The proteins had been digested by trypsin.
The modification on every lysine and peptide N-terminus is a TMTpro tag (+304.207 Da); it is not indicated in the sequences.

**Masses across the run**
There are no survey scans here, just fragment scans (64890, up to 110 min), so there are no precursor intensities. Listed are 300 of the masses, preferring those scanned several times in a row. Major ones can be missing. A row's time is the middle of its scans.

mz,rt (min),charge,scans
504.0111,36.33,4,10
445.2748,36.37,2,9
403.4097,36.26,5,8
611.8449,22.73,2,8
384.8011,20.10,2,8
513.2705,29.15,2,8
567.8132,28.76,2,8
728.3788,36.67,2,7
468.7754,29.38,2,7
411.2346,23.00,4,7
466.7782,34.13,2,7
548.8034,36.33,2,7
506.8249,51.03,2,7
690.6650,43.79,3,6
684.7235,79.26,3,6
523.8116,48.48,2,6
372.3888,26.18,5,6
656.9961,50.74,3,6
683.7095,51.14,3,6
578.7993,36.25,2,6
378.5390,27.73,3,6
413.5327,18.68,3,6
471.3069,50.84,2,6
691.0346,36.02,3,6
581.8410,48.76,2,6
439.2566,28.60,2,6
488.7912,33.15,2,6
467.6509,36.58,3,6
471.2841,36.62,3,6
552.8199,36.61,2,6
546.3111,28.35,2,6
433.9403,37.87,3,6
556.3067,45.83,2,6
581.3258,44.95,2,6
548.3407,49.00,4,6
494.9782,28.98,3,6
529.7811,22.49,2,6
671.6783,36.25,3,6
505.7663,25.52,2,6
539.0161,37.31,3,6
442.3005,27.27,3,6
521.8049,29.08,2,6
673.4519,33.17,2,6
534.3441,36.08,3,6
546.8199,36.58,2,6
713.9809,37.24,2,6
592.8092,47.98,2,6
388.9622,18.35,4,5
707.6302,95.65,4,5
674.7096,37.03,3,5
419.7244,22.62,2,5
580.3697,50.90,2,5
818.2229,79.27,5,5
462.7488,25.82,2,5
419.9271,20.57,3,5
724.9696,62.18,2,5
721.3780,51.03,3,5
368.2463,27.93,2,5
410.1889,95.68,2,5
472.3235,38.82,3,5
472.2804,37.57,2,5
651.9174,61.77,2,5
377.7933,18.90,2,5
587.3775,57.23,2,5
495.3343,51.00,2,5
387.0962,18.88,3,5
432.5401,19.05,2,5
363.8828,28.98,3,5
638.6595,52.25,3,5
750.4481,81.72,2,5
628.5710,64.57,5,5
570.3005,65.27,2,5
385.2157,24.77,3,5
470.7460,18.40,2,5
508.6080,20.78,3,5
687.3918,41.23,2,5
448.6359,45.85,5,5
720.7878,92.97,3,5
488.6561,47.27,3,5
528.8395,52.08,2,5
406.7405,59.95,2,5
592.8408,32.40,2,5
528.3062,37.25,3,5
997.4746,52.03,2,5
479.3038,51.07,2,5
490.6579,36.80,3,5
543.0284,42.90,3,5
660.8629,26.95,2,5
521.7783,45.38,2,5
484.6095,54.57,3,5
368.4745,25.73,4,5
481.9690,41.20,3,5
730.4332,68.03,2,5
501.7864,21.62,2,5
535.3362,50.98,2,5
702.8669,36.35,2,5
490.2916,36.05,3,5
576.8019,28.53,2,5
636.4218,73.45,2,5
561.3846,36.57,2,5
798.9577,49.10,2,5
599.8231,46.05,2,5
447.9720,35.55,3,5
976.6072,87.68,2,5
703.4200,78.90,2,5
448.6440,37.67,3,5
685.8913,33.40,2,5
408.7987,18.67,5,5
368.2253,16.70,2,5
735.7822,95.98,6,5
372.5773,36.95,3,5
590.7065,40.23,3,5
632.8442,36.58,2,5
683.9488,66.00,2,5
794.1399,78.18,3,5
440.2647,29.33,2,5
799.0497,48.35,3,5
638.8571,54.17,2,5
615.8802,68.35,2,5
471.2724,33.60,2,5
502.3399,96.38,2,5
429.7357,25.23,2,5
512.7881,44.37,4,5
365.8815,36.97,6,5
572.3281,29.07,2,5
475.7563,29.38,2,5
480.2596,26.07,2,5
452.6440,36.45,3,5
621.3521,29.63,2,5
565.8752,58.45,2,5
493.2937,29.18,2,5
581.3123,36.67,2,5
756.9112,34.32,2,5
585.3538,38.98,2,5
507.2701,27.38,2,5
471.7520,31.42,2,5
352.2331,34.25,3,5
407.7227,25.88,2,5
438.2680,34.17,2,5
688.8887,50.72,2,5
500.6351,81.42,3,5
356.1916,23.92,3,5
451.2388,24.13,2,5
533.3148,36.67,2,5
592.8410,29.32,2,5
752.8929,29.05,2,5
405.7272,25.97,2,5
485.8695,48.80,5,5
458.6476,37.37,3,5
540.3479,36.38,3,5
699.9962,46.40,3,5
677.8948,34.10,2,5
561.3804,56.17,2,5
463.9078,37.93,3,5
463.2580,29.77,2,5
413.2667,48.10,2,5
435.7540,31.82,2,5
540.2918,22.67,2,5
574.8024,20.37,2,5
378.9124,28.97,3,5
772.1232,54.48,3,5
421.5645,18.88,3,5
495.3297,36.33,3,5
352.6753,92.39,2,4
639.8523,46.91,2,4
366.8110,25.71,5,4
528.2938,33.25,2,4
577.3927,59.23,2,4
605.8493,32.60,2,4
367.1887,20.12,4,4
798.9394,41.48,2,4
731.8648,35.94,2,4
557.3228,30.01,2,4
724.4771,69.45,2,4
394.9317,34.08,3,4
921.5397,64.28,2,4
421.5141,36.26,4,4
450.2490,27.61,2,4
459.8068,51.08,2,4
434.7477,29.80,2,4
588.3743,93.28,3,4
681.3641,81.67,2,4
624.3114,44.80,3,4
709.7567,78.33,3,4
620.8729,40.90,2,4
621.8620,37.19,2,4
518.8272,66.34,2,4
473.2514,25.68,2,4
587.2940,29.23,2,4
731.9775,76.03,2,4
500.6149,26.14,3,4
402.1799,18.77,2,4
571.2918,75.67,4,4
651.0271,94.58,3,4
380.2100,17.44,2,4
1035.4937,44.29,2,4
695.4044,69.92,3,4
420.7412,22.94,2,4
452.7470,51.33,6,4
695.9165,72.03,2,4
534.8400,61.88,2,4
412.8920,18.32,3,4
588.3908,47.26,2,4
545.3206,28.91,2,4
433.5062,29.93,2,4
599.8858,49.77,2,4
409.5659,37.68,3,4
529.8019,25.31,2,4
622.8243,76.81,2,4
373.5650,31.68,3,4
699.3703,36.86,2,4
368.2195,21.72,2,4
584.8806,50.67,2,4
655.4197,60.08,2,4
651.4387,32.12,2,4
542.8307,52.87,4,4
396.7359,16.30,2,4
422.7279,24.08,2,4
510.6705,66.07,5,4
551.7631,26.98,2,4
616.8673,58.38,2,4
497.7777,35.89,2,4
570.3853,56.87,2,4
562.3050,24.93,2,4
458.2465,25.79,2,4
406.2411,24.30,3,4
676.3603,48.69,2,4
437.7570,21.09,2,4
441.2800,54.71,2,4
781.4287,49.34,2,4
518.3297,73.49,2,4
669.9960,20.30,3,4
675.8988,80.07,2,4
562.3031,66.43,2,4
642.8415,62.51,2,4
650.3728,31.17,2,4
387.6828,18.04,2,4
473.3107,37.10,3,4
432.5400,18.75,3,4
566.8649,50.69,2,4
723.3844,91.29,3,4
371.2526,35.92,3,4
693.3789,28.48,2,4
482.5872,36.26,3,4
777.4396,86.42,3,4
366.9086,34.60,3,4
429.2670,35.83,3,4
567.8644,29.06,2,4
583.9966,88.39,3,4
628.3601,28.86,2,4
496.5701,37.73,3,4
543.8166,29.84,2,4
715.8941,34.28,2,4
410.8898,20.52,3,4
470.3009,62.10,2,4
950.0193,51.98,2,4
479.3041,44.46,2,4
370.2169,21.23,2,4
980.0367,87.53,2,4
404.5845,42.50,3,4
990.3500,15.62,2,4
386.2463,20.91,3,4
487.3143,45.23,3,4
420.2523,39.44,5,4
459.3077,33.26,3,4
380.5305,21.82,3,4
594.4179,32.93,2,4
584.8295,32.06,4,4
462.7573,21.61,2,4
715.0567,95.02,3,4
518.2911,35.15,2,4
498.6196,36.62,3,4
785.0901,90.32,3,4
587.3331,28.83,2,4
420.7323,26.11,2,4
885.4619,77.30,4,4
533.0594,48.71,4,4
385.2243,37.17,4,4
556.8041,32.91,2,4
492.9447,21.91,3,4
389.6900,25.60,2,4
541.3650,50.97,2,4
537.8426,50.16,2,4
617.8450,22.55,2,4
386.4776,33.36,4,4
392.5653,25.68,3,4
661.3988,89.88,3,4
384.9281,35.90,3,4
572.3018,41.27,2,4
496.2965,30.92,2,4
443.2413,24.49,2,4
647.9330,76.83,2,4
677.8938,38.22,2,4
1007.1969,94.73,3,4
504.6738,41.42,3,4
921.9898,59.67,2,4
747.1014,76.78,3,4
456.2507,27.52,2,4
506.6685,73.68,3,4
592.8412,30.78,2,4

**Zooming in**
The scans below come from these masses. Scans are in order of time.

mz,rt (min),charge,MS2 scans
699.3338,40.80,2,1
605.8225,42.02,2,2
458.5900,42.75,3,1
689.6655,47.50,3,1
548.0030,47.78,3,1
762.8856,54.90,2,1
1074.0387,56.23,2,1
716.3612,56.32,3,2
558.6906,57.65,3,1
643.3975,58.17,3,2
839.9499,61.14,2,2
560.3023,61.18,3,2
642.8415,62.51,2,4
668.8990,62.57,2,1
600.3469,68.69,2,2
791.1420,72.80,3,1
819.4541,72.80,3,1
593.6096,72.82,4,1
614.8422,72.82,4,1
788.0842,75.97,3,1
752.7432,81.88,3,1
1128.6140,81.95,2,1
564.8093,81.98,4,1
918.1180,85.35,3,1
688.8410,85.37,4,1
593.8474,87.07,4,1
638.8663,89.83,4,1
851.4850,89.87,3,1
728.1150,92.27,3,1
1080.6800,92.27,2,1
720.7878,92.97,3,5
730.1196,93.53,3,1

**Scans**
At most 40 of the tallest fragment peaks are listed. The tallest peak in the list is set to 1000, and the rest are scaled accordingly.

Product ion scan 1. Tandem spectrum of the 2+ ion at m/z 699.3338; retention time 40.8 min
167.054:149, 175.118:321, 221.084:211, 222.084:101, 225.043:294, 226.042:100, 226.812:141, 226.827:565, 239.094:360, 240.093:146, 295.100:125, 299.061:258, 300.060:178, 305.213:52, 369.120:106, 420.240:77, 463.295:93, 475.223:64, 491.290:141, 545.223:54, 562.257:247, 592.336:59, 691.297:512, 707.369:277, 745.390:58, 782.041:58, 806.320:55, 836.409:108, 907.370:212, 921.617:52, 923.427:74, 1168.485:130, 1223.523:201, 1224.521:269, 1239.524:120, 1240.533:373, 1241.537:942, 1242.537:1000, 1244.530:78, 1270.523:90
Top candidate: WTDQ[Deamidated]SGQDR
Match confidence: 0.99
Labelled peaks: 175.118 y1, 475.223 y4, 562.257 y5, 691.297 y6, 806.320 y7, 907.370 y8, 491.290 b1, 592.336 b2, 707.369 b3, 836.409 b4, 923.427 b5, 1223.523 b8, 545.223 y5-NH3, 463.295 a1, 305.213 tag ion, 1224.521 b8 13C

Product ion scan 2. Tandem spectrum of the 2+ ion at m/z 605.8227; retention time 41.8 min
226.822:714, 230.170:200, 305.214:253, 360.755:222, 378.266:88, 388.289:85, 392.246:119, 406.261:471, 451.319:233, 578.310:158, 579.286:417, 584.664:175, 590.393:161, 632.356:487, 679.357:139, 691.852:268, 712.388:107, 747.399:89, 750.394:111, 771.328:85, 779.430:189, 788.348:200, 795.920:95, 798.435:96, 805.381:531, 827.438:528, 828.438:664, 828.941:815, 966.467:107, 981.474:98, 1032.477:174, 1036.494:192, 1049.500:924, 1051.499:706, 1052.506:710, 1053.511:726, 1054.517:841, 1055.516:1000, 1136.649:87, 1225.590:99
Top candidate: TPEFQER
Match confidence: 0.80
Labelled peaks: 579.286 y4, 805.381 y6, 406.261 b1, 632.356 b3, 779.430 b4, 788.348 y6-NH3, 378.266 a1, 305.214 tag ion

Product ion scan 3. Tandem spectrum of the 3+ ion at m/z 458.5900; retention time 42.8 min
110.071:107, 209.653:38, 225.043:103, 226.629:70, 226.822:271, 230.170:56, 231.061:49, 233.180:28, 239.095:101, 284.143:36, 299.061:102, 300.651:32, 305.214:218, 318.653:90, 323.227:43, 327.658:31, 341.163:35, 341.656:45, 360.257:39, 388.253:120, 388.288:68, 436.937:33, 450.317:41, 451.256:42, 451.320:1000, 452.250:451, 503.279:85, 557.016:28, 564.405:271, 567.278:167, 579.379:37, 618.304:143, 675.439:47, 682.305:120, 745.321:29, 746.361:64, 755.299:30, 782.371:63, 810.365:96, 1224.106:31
Top candidate: no confident match

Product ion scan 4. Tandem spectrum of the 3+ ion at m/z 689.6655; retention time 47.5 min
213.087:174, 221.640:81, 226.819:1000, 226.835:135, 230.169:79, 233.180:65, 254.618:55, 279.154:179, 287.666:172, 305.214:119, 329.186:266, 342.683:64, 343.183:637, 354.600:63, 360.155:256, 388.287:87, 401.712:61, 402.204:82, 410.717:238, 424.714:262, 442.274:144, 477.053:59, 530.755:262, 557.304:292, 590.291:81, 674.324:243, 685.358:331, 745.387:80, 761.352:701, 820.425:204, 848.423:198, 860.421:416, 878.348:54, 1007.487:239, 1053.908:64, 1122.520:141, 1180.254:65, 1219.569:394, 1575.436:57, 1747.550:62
Top candidate: HDQYPDFVSGGEQQR
Match confidence: 0.99
Labelled peaks: 674.324 y6, 761.352 y7, 860.421 y8, 1007.487 y9, 1122.520 y10, 1219.569 y11, 442.274 b1, 221.640 b1 2+, 557.304 b2, 279.154 b2 2+, 685.358 b3, 343.183 b3 2+, 848.423 b4, 424.714 b4 2+, 530.755 b6 2+, 820.425 a4, 213.087 int(PD), 360.155 int(PDF), 305.214 tag ion

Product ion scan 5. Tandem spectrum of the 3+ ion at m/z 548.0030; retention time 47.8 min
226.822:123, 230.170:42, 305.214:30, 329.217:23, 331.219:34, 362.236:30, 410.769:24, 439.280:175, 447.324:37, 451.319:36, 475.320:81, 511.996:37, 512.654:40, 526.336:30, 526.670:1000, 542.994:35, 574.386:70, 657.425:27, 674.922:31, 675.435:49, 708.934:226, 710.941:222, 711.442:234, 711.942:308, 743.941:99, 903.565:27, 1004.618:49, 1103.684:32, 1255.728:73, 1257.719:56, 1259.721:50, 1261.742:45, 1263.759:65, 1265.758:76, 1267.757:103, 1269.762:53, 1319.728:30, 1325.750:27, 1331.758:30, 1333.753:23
Top candidate: GLVTM[Oxidation]VNKR
Match confidence: 0.90
Labelled peaks: 410.769 y4 2+, 362.236 b1, 475.320 b2, 574.386 b3, 675.435 b4, 903.565 y5-CH4SO, 1004.618 y6-CH4SO, 1103.684 y7-CH4SO, 657.425 b4-H2O, 447.324 a2, 526.670 parent-CH4SO 3+, 305.214 tag ion

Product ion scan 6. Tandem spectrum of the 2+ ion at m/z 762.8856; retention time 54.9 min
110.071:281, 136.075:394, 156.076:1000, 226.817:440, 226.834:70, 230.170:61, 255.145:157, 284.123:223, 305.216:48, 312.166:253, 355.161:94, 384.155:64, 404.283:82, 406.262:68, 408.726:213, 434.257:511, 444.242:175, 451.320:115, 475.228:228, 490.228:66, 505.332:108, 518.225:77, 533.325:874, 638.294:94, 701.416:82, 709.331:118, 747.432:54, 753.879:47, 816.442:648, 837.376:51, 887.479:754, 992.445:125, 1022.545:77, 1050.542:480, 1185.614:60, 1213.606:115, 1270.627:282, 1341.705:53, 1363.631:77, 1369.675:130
Top candidate: EVPADAYYGVH
Match confidence: 0.99
Labelled peaks: 156.076 y1, 255.145 y2, 312.166 y3, 475.228 y4, 638.294 y5, 709.331 y6, 992.445 y9, 434.257 b1, 533.325 b2, 701.416 b4, 816.442 b5, 887.479 b6, 1050.542 b7, 1213.606 b8, 1270.627 b9, 406.262 a1, 505.332 a2, 1022.545 a7, 1185.614 a8, 753.879 parent-H2O 2+, 284.123 int(PAD), 355.161 int(PADA), 384.155 int(YYG), 518.225 int(PADAY), 110.071 immonium H, 136.075 immonium Y, 305.216 tag ion

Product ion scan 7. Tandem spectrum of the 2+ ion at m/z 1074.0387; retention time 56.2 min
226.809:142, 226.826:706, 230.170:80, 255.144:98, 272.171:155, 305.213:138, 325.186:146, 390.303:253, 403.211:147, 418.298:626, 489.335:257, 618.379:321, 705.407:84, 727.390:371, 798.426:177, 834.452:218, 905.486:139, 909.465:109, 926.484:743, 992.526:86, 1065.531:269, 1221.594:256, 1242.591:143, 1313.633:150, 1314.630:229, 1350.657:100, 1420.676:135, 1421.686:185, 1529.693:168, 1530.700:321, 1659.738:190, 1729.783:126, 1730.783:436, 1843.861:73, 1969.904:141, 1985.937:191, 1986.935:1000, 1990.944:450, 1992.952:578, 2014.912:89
Top candidate: LAESEASNDQAPVQMPR
Match confidence: 0.99
Labelled peaks: 272.171 y2, 403.211 y3, 727.390 y6, 798.426 y7, 926.484 y8, 1242.591 y11, 1313.633 y12, 1529.693 y14, 1729.783 y16, 418.298 b1, 489.335 b2, 618.379 b3, 705.407 b4, 834.452 b5, 905.486 b6, 992.526 b7, 1221.594 b9, 1420.676 b11, 255.144 y2-NH3, 909.465 y8-NH3, 390.303 a1, 1065.531 parent-NH3 2+, 325.186 int(PVQ), 305.213 tag ion, 1314.630 y12 13C, 1421.686 b11 13C

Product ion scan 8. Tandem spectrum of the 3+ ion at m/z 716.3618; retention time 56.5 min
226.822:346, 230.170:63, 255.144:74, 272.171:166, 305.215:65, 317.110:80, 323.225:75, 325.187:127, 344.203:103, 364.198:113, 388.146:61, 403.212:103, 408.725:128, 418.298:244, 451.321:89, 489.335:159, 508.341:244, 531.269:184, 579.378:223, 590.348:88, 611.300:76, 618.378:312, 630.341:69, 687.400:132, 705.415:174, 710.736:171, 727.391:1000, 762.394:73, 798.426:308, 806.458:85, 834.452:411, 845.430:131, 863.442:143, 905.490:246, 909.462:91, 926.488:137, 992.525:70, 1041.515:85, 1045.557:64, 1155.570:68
Same neutral mass as scan 7, in a different charge state and at about the same time. Recurring here: scan 7's b5, b6, b7, y2, y3, y6, y7 and y8.
Top candidate: LAESEASNDQAPVQMPR
Match confidence: 0.99
Labelled peaks: 272.171 y2, 403.212 y3, 531.269 y4, 630.341 y5, 727.391 y6, 364.198 y6 2+, 798.426 y7, 926.488 y8, 1041.515 y9, 418.298 b1, 489.335 b2, 618.378 b3, 705.415 b4, 834.452 b5, 905.490 b6, 992.525 b7, 255.144 y2-NH3, 909.462 y8-NH3, 687.400 b4-H2O, 806.458 a5, 317.110 int(SND), 325.187 int(PVQ), 388.146 int(ASND), 305.215 tag ion

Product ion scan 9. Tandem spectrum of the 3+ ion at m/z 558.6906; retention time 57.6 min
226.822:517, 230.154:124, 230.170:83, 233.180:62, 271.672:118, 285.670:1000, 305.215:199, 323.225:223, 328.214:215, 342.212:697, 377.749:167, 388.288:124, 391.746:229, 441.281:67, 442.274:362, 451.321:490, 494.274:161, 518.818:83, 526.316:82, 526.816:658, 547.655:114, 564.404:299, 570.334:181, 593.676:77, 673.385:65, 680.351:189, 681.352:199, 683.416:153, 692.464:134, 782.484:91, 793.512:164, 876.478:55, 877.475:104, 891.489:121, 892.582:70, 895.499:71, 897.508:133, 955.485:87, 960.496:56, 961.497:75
Top candidate: HQLVVTQLK
Match confidence: 0.99
Labelled peaks: 451.321 y1, 564.404 y2, 692.464 y3, 793.512 y4, 892.582 y5, 442.274 b1, 570.334 b2, 285.670 b2 2+, 683.416 b3, 342.212 b3 2+, 782.484 b4, 391.746 b4 2+, 441.281 b5 2+, 305.215 tag ion

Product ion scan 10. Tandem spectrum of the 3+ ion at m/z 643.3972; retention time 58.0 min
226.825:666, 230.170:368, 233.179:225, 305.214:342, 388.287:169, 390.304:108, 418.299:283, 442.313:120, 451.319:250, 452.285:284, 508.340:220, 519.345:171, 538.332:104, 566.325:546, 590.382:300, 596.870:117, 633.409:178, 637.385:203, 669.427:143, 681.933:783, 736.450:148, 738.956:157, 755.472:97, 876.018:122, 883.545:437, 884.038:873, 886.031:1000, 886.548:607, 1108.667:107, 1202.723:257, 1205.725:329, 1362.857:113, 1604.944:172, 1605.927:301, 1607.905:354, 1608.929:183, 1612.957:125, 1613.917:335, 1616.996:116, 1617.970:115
Top candidate: FNPPKVEGK
Match confidence: 0.99
Labelled peaks: 451.319 y1, 508.340 y2, 637.385 y3, 736.450 y4, 633.409 y6 2+, 1362.857 y7, 681.933 y7 2+, 738.956 y8 2+, 452.285 b1, 566.325 b2, 596.870 b5 2+, 538.332 a2, 305.214 tag ion

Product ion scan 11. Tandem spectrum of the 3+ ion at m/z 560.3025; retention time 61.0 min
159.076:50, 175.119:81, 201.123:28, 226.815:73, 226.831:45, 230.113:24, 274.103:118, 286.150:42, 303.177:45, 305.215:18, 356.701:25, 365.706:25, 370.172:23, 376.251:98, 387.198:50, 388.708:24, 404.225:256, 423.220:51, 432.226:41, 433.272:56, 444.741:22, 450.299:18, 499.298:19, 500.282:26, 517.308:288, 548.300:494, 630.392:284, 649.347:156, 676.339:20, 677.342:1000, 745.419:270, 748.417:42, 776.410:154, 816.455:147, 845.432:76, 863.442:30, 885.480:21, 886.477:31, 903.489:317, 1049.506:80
Top candidate: AGDEVSADLLTQR
Match confidence: 0.99
Labelled peaks: 175.119 y1, 303.177 y2, 404.225 y3, 517.308 y4, 630.392 y5, 745.419 y6, 816.455 y7, 903.489 y8, 376.251 b1, 433.272 b2, 548.300 b3, 677.342 b4, 776.410 b5, 863.442 b6, 1049.506 b8, 286.150 y2-NH3, 387.198 y3-NH3, 499.298 y4-H2O, 500.282 y4-NH3, 885.480 y8-H2O, 845.432 b6-H2O, 649.347 a4, 748.417 a5, 159.076 int(SA), 230.113 int(TQ), 274.103 int(SAD), 305.215 tag ion

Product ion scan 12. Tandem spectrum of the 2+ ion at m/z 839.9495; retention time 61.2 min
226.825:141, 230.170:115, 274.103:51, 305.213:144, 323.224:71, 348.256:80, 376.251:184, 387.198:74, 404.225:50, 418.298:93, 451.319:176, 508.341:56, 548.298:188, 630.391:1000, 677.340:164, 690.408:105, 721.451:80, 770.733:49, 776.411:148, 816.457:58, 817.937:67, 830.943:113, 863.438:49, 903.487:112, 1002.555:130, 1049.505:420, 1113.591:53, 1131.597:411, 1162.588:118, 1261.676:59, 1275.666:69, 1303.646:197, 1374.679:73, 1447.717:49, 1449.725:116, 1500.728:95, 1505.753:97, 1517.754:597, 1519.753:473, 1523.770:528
Same neutral mass as scan 11, in a different charge state and at about the same time. Recurring here: scan 11's b4, b5, b6, b8, y3, y5, y7 and y8.
Top candidate: AGDEVSADLLTQR
Match confidence: 0.99
Labelled peaks: 404.225 y3, 630.391 y5, 816.457 y7, 903.487 y8, 1002.555 y9, 1131.597 y10, 1303.646 y12, 376.251 b1, 548.298 b3, 677.340 b4, 776.411 b5, 863.438 b6, 1049.505 b8, 1162.588 b9, 1275.666 b10, 387.198 y3-NH3, 1113.591 y10-H2O, 348.256 a1, 830.943 parent-H2O 2+, 274.103 int(SAD), 305.213 tag ion

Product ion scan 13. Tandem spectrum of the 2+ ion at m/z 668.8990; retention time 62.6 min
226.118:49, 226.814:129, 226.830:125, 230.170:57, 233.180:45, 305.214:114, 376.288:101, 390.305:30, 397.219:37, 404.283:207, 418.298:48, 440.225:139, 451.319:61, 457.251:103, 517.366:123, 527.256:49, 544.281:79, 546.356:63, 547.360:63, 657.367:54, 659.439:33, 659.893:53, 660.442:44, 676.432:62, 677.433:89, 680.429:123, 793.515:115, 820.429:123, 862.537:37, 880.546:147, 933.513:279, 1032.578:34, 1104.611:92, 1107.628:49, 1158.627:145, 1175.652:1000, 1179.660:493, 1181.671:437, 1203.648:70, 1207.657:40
Top candidate: VIYLSPQGR
Match confidence: 0.99
Labelled peaks: 457.251 y4, 544.281 y5, 657.367 y6, 820.429 y7, 933.513 y8, 404.283 b1, 517.366 b2, 680.429 b3, 793.515 b4, 880.546 b5, 440.225 y4-NH3, 527.256 y5-NH3, 862.537 b5-H2O, 376.288 a1, 659.893 parent-H2O 2+, 305.214 tag ion

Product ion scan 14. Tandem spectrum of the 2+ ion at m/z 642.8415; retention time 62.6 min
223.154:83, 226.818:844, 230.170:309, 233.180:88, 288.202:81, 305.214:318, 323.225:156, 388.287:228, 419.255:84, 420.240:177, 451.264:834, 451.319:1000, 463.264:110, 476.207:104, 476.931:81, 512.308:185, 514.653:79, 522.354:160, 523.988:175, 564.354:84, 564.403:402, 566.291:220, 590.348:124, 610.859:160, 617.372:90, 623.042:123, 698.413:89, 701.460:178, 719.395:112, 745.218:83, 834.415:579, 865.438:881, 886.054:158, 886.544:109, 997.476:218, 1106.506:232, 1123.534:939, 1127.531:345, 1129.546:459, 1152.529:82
Top candidate: DGLEDYIR
Match confidence: 0.99
Labelled peaks: 288.202 y2, 451.264 y3, 566.291 y4, 865.438 y7, 420.240 b1, 590.348 b3, 834.415 b5, 997.476 b6, 305.214 tag ion

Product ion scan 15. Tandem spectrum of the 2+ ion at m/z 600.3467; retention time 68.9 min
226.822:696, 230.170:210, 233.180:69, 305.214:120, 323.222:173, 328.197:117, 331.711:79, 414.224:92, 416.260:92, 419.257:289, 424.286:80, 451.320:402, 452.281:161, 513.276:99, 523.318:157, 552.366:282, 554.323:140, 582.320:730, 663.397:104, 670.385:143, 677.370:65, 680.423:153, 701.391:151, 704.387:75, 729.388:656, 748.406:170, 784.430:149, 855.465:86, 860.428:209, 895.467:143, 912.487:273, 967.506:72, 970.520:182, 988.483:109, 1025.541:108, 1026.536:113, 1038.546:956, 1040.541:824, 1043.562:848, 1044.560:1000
Top candidate: FAFNAGIR
Match confidence: 0.99
Labelled peaks: 416.260 y4, 677.370 y6, 748.406 y7, 452.281 b1, 523.318 b2, 670.385 b3, 784.430 b4, 855.465 b5, 912.487 b6, 328.197 y3-NH3, 513.276 y5-NH3, 895.467 b6-NH3, 424.286 a1, 305.214 tag ion
Probable second peptide in the scan: NYFMQMQTK (3+), giving 451.320 y1, 552.366 y2, 582.320 b2, 680.423 y3, 729.388 b3, 860.428 b4, 988.483 b5

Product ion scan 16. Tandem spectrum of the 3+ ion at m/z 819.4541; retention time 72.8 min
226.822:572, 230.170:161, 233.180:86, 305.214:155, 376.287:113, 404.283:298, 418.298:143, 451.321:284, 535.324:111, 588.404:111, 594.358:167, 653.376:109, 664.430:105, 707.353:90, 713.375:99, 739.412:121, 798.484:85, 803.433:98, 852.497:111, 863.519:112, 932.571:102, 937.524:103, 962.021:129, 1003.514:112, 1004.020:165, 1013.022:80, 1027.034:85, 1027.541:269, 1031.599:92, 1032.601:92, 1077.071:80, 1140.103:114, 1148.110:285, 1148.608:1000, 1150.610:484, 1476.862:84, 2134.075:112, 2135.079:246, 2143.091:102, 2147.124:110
Top candidate: VMGFIGGTSDRPAPISDK
Match confidence: 0.99
Labelled peaks: 451.321 y1, 653.376 y3, 863.519 y5, 1031.599 y7, 594.358 y8 2+, 1027.034 y17 2+, 404.283 b1, 535.324 b2, 739.412 b4, 852.497 b5, 713.375 b11 2+, 1003.514 b17 2+, 376.287 a1, 305.214 tag ion, 1004.020 b17 2+ 13C, 1032.601 y7 13C

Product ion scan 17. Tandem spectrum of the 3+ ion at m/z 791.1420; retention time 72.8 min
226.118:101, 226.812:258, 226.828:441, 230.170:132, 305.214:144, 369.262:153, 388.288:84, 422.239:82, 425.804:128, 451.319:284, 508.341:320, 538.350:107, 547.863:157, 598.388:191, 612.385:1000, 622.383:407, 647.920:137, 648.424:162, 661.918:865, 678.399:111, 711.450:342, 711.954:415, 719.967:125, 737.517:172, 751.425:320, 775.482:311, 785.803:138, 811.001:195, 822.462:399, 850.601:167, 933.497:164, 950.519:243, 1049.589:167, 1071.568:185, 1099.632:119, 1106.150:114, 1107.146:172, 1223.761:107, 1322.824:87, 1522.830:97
Top candidate: KLPFEVVQAENGK
Match confidence: 0.99
Labelled peaks: 451.319 y1, 508.341 y2, 622.383 y3, 751.425 y4, 822.462 y5, 950.519 y6, 1049.589 y7, 737.517 b1, 369.262 b1 2+, 850.601 b2, 425.804 b2 2+, 547.863 b4 2+, 1223.761 b5, 612.385 b5 2+, 1322.824 b6, 661.918 b6 2+, 711.450 b7 2+, 775.482 b8 2+, 811.001 b9 2+, 933.497 y6-NH3, 305.214 tag ion, 711.954 b7 2+ 13C

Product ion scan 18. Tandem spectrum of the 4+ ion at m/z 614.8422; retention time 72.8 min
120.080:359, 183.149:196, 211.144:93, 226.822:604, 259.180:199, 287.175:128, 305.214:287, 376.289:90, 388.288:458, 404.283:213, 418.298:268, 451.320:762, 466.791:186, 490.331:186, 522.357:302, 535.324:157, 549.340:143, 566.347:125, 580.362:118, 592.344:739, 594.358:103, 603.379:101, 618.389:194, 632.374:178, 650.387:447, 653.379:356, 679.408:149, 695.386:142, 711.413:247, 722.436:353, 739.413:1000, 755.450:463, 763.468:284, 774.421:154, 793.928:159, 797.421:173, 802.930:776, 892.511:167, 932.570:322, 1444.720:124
The same neutral mass as scan 16, in a different charge state and at about the same time. The peaks in common include scan 16's b1, b2, b4, y1, y3 and y8 2+.
Top candidate: VMGFIGGTSDRPAPISDK
Match confidence: 0.99
Labelled peaks: 451.320 y1, 566.347 y2, 653.379 y3, 594.358 y8 2+, 695.386 y10 2+, 774.421 y12 2+, 802.930 y13 2+, 404.283 b1, 535.324 b2, 592.344 b3, 739.413 b4, 797.421 b13 2+, 793.928 y13-H2O 2+, 376.289 a1, 183.149 int(PI-CO), 211.144 int(PI), 120.080 immonium F, 305.214 tag ion

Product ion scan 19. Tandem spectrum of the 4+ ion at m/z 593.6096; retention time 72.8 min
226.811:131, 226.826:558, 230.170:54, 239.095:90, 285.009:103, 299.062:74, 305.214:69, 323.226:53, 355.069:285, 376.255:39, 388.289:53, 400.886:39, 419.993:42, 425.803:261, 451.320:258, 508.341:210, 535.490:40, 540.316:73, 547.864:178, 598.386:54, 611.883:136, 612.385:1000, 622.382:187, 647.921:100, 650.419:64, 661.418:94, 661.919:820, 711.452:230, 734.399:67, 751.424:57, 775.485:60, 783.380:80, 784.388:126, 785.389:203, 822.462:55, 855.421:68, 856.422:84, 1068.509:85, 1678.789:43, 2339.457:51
The same neutral mass as scan 17, in a different charge state and at about the same time. Shared peaks include that scan's b6 2+, b7 2+, b8 2+, y1, y2, y3, y4 and y5.
Top candidate: KLPFEVVQAENGK
Match confidence: 0.99
Labelled peaks: 451.320 y1, 508.341 y2, 622.382 y3, 751.424 y4, 822.462 y5, 425.803 b2 2+, 547.864 b4 2+, 612.385 b5 2+, 661.919 b6 2+, 711.452 b7 2+, 775.485 b8 2+, 734.399 y4-NH3, 305.214 tag ion

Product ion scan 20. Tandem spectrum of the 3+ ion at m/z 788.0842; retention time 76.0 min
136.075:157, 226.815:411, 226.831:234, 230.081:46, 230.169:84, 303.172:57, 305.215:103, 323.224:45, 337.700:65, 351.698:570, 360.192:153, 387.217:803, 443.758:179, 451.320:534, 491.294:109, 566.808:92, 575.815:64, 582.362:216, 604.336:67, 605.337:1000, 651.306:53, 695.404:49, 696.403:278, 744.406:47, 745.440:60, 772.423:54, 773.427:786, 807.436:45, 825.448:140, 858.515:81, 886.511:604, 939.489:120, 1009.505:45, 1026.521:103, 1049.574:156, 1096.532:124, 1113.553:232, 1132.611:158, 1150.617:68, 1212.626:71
Top candidate: WNPALYTVSSNENMK
Match confidence: 0.99
Labelled peaks: 451.320 y1, 582.362 y2, 696.403 y3, 825.448 y4, 939.489 y5, 1026.521 y6, 1113.553 y7, 1212.626 y8, 491.294 b1, 605.337 b2, 773.427 b4, 886.511 b5, 1049.574 b6, 1150.617 b7, 807.436 y4-H2O, 1096.532 y7-NH3, 1132.611 b7-H2O, 858.515 a5, 136.075 immonium Y, 305.215 tag ion

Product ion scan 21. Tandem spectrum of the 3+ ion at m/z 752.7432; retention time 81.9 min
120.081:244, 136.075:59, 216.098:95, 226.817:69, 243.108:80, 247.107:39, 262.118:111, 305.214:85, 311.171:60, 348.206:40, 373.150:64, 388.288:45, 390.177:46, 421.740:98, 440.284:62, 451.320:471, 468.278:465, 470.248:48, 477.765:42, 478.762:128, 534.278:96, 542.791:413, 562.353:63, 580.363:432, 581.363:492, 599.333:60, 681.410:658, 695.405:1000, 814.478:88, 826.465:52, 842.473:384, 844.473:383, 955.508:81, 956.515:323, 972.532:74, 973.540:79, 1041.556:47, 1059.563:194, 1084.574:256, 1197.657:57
Top candidate: YLNFNQLSQYTEK
Match confidence: 0.99
Labelled peaks: 451.320 y1, 580.363 y2, 681.410 y3, 844.473 y4, 972.532 y5, 1059.563 y6, 468.278 b1, 581.363 b2, 695.405 b3, 842.473 b4, 956.515 b5, 1084.574 b6, 1197.657 b7, 562.353 y2-H2O, 826.465 y4-H2O, 955.508 y5-NH3, 477.765 y5-H2O 2+, 1041.556 y6-H2O, 440.284 a1, 814.478 a4, 216.098 int(SQ), 243.108 int(NQ), 262.118 int(NF), 390.177 int(FNQ), 120.081 immonium F, 136.075 immonium Y, 305.214 tag ion, 973.540 y5 13C

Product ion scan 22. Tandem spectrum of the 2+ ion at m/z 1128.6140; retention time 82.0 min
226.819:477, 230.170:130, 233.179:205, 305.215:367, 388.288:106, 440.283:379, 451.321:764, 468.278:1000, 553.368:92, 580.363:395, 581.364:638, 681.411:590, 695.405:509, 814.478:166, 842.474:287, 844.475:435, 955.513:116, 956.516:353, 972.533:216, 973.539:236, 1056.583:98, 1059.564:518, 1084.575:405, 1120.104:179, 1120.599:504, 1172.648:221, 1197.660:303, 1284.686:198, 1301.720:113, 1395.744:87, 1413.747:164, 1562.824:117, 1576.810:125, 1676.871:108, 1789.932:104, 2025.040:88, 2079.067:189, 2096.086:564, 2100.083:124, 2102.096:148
Same neutral mass as scan 21, at another charge and at about the same time. The peaks in common include that scan's b6, b7, y1, y2, y3, y4, y5 and y6.
Top candidate: YLNFNQLSQYTEK
Match confidence: 0.99
Labelled peaks: 451.321 y1, 580.363 y2, 681.411 y3, 844.475 y4, 972.533 y5, 1059.564 y6, 1172.648 y7, 468.278 b1, 581.364 b2, 695.405 b3, 842.474 b4, 956.516 b5, 1084.575 b6, 1197.660 b7, 1284.686 b8, 1676.871 b11, 955.513 y5-NH3, 440.283 a1, 553.368 a2, 814.478 a4, 1056.583 a6, 1120.104 parent-NH3 2+, 305.215 tag ion, 973.539 y5 13C

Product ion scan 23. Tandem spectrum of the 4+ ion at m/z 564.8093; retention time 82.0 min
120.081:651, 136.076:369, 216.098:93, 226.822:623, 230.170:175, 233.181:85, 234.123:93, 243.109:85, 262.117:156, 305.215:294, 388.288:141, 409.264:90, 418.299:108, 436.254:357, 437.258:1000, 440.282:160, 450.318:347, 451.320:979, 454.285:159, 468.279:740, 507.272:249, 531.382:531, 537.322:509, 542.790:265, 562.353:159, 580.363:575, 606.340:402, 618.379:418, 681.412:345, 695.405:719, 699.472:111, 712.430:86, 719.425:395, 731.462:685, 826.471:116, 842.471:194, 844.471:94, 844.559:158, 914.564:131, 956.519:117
The same neutral mass as scan 21, in a different charge state and at about the same time. Recurring here: scan 21's b1, b3, b4, b5, y1, y2, y3 and y4.
Top candidate: YLNFNQLSQYTEK
Match confidence: 0.99
Labelled peaks: 451.320 y1, 580.363 y2, 681.412 y3, 844.471 y4, 468.279 b1, 695.405 b3, 842.471 b4, 956.519 b5, 562.353 y2-H2O, 826.471 y4-H2O, 440.282 a1, 216.098 int(SQ), 234.123 int(NF-CO), 243.109 int(NQ), 262.117 int(NF), 120.081 immonium F, 136.076 immonium Y, 305.215 tag ion

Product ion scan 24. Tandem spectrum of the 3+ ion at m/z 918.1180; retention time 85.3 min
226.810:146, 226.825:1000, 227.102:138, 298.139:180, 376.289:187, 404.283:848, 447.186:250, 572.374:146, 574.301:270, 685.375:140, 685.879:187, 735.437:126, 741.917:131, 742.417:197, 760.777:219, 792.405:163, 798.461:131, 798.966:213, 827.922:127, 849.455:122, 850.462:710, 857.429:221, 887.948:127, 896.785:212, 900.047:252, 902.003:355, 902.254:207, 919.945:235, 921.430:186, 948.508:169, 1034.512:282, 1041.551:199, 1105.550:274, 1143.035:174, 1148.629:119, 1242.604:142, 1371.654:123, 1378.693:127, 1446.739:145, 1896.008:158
Top candidate: VPAYDPEAVAEHAIGM[Oxidation]MM[Oxidation]TLNR
Match confidence: 0.35
Close rivals: VPAYDPEAVAEHAIGM[Oxidation]M[Oxidation]MTLNR, probability 0.35; VPAYDPEAVAEHAIGMM[Oxidation]M[Oxidation]TLNR, probability 0.20
The peaks do not settle the modification site.
Labelled peaks (best match): 404.283 b1, 572.374 b3, 735.437 b4, 850.462 b5, 1446.739 b11, 792.405 b12 2+, 827.922 b13 2+, 921.430 y8-CH4SO, 1034.512 y9-CH4SO, 1105.550 y10-CH4SO, 1242.604 y11-CH4SO, 1371.654 y12-CH4SO, 376.289 a1, 896.785 parent-CH4SO 3+, 298.139 int(PEA), 447.186 int(PAYD)

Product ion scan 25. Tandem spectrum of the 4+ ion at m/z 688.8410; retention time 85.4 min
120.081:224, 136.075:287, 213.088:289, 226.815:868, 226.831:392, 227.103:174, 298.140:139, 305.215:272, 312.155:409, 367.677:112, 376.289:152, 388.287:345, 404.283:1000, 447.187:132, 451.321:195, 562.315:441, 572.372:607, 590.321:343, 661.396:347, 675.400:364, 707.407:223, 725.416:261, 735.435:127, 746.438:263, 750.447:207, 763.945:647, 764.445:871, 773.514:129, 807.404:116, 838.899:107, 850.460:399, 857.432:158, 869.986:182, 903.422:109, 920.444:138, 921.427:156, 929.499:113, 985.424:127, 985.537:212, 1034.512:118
Top candidate: VPAYDPEAVAEHAIGM[Oxidation]MM[Oxidation]TLNR
Match confidence: 0.30
Close rivals: VPAYDPEAVAEHAIGMM[Oxidation]M[Oxidation]TLNR, probability 0.30; VPAYDPEAVAEHAIGM[Oxidation]M[Oxidation]MTLNR, probability 0.25
The peaks do not settle the modification site.
Labelled peaks (best match): 985.424 y8, 838.899 y15 2+, 903.422 y16 2+, 404.283 b1, 572.372 b3, 735.435 b4, 850.460 b5, 921.427 y8-CH4SO, 1034.512 y9-CH4SO, 929.499 b6-H2O, 376.289 a1, 298.140 int(PEA), 447.187 int(PAYD), 136.075 immonium Y, 305.215 tag ion

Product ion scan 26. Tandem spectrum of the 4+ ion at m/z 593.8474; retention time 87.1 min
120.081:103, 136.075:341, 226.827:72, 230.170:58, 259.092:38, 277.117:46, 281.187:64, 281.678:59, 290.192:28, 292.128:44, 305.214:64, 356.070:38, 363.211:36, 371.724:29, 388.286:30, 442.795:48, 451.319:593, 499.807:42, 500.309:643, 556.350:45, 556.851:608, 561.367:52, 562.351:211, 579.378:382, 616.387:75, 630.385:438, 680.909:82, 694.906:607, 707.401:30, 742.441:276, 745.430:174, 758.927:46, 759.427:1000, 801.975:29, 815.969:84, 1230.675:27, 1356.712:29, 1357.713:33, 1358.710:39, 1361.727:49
Top candidate: FKDIFEEIYQK
Match confidence: 0.99
Labelled peaks: 451.319 y1, 579.378 y2, 290.192 y2 2+, 742.441 y3, 371.724 y3 2+, 442.795 b2 2+, 500.309 b3 2+, 556.851 b4 2+, 630.385 b5 2+, 694.906 b6 2+, 759.427 b7 2+, 815.969 b8 2+, 561.367 y2-H2O, 562.351 y2-NH3, 281.678 y2-NH3 2+, 363.211 y3-NH3 2+, 259.092 int(EE), 277.117 int(FE), 292.128 int(YQ), 120.081 immonium F, 136.075 immonium Y, 305.214 tag ion

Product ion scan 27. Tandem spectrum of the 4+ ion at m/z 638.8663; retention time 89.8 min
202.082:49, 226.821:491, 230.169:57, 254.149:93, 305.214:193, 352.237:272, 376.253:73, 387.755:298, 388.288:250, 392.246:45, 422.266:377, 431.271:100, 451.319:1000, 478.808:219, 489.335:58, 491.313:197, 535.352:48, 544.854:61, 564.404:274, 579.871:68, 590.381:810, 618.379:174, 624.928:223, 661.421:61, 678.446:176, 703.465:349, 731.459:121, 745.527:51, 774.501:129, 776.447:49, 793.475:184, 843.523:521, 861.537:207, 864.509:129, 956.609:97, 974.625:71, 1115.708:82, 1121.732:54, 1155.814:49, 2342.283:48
Top candidate: SVVLASLLAAESNEADNLK
Match confidence: 0.99
Labelled peaks: 451.319 y1, 564.404 y2, 678.446 y3, 793.475 y4, 864.509 y5, 392.246 b1, 491.313 b2, 590.381 b3, 703.465 b4, 774.501 b5, 861.537 b6, 974.625 b7, 661.421 y3-NH3, 776.447 y4-NH3, 843.523 b6-H2O, 956.609 b7-H2O, 202.082 int(SN), 305.214 tag ion

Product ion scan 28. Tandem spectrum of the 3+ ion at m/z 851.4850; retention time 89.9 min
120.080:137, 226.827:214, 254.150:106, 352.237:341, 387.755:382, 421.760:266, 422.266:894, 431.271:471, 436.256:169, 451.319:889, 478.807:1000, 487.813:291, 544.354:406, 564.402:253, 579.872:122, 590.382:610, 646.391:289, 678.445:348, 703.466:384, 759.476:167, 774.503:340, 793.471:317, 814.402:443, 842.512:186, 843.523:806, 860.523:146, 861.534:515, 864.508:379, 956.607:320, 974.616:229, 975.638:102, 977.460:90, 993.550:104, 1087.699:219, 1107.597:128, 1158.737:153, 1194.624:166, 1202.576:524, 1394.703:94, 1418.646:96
Same neutral mass as scan 27, at another charge and at about the same time. Shared peaks include scan 27's b5, b6, b7, y1, y2, y3, y4 and y5.
Top candidate: SVVLASLLAAESNEADNLK
Match confidence: 0.99
Labelled peaks: 451.319 y1, 564.402 y2, 678.445 y3, 793.471 y4, 864.508 y5, 993.550 y6, 1107.597 y7, 1194.624 y8, 1394.703 y10, 590.382 b3, 703.466 b4, 774.503 b5, 861.534 b6, 974.616 b7, 1087.699 b8, 1158.737 b9, 843.523 b6-H2O, 956.607 b7-H2O

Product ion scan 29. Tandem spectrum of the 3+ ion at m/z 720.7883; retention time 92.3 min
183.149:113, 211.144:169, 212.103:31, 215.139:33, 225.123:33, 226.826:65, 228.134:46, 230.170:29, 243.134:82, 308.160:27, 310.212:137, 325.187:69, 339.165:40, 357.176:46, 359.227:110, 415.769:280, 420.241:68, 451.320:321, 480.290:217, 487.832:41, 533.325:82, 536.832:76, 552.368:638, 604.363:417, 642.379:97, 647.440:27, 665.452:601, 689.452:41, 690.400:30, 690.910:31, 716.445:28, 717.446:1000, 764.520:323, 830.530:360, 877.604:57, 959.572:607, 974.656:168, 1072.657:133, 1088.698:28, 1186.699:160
Top candidate: DLALIEINPLVITK
Match confidence: 0.99
Labelled peaks: 451.320 y1, 552.368 y2, 665.452 y3, 764.520 y4, 877.604 y5, 974.656 y6, 487.832 y6 2+, 1088.698 y7, 420.241 b1, 533.325 b2, 604.363 b3, 717.446 b4, 830.530 b5, 959.572 b6, 1072.657 b7, 1186.699 b8, 647.440 y3-H2O, 689.452 a4, 183.149 int(PL-CO), 211.144 int(PL), 212.103 int(NP), 215.139 int(IT), 225.123 int(IE-H2O), 228.134 int(IN), 243.134 int(IE), 310.212 int(PLV), 325.187 int(INP), 339.165 int(EIN-H2O), 357.176 int(EIN)

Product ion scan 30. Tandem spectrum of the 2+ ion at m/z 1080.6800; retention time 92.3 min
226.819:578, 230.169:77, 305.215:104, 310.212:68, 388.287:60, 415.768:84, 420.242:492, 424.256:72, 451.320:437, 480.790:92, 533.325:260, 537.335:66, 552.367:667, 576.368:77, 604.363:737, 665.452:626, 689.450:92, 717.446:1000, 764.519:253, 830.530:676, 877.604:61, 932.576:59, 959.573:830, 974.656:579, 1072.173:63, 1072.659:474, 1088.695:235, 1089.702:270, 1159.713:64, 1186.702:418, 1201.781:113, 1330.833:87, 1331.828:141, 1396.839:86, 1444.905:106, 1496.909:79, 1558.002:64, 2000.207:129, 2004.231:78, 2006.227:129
The same neutral mass as scan 29, at another charge and at about the same time. The peaks in common include scan 29's b8, y1, y2, y3, y4, y5, y6 and y7.
Top candidate: DLALIEINPLVITK
Match confidence: 0.99
Labelled peaks: 451.320 y1, 552.367 y2, 665.452 y3, 764.519 y4, 877.604 y5, 974.656 y6, 1088.695 y7, 1201.781 y8, 1330.833 y9, 420.242 b1, 533.325 b2, 604.363 b3, 717.446 b4, 830.530 b5, 959.573 b6, 1072.659 b7, 1186.702 b8, 1396.839 b10, 576.368 a3, 689.450 a4, 1072.173 parent-NH3 2+, 310.212 int(PLV), 424.256 int(NPLV), 305.215 tag ion, 1089.702 y7 13C, 1331.828 y9 13C

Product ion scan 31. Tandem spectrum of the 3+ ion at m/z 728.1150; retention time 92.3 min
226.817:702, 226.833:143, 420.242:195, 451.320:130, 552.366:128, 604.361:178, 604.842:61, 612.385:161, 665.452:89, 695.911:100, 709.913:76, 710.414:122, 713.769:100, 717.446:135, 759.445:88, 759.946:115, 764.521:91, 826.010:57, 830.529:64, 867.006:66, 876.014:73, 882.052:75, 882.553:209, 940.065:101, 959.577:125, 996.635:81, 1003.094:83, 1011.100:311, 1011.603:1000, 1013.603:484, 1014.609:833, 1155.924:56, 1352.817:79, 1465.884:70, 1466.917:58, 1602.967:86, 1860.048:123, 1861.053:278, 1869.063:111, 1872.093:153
Top candidate: unidentified

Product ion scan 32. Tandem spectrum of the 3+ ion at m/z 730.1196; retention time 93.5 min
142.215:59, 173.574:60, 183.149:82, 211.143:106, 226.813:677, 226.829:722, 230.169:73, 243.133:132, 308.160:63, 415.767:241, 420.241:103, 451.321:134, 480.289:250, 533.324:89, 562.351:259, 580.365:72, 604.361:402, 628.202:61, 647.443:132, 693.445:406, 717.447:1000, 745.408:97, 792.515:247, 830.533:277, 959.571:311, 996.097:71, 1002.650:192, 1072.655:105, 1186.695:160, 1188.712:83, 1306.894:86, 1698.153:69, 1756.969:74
Against scan 30, this peptide measures about 27.99 Da heavier. Recurring here: that scan's b2, b3, b4, b5, b6, b7, b8 and y1. Shifted by that mass: scan 30's y2 to 580.365, y3 to 693.445, y4 to 792.515, y6 to 1002.650.
Top candidate: DLALIEINPLVIT[Formyl]K
Match confidence: 0.90
Labelled peaks: 451.321 y1, 580.365 y2, 693.445 y3, 792.515 y4, 1002.650 y6, 420.241 b1, 533.324 b2, 604.361 b3, 717.447 b4, 830.533 b5, 959.571 b6, 1072.655 b7, 1186.695 b8, 562.351 y2-H2O, 183.149 int(PL-CO), 211.143 int(PL), 243.133 int(IE)

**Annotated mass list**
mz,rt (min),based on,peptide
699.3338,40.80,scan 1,WTDQ[Deamidated]SGQDR
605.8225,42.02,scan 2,TPEFQER (uncertain)
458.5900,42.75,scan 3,unknown
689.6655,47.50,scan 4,HDQYPDFVSGGEQQR
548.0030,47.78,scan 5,GLVTM[Oxidation]VNKR
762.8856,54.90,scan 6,EVPADAYYGVH
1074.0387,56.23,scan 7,LAESEASNDQAPVQMPR
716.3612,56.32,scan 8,LAESEASNDQAPVQMPR
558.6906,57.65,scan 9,HQLVVTQLK
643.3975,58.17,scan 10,FNPPKVEGK
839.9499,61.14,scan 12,AGDEVSADLLTQR
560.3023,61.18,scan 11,AGDEVSADLLTQR
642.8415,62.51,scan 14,DGLEDYIR
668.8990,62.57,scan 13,VIYLSPQGR
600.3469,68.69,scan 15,FAFNAGIR
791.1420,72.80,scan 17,KLPFEVVQAENGK
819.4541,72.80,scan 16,VMGFIGGTSDRPAPISDK
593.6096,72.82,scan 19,KLPFEVVQAENGK
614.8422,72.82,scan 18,VMGFIGGTSDRPAPISDK
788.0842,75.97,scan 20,WNPALYTVSSNENMK
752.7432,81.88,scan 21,YLNFNQLSQYTEK
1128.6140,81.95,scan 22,YLNFNQLSQYTEK
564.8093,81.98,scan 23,YLNFNQLSQYTEK
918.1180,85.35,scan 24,VPAYDPEAVAEHAIGM[Oxidation]MM[Oxidation]TLNR (site uncertain)
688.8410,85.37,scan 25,VPAYDPEAVAEHAIGM[Oxidation]MM[Oxidation]TLNR (site uncertain)
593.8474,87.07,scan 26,FKDIFEEIYQK
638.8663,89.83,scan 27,SVVLASLLAAESNEADNLK
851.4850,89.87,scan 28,SVVLASLLAAESNEADNLK
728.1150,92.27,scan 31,unknown
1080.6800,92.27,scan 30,DLALIEINPLVITK
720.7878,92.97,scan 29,DLALIEINPLVITK
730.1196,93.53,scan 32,DLALIEINPLVIT[Formyl]K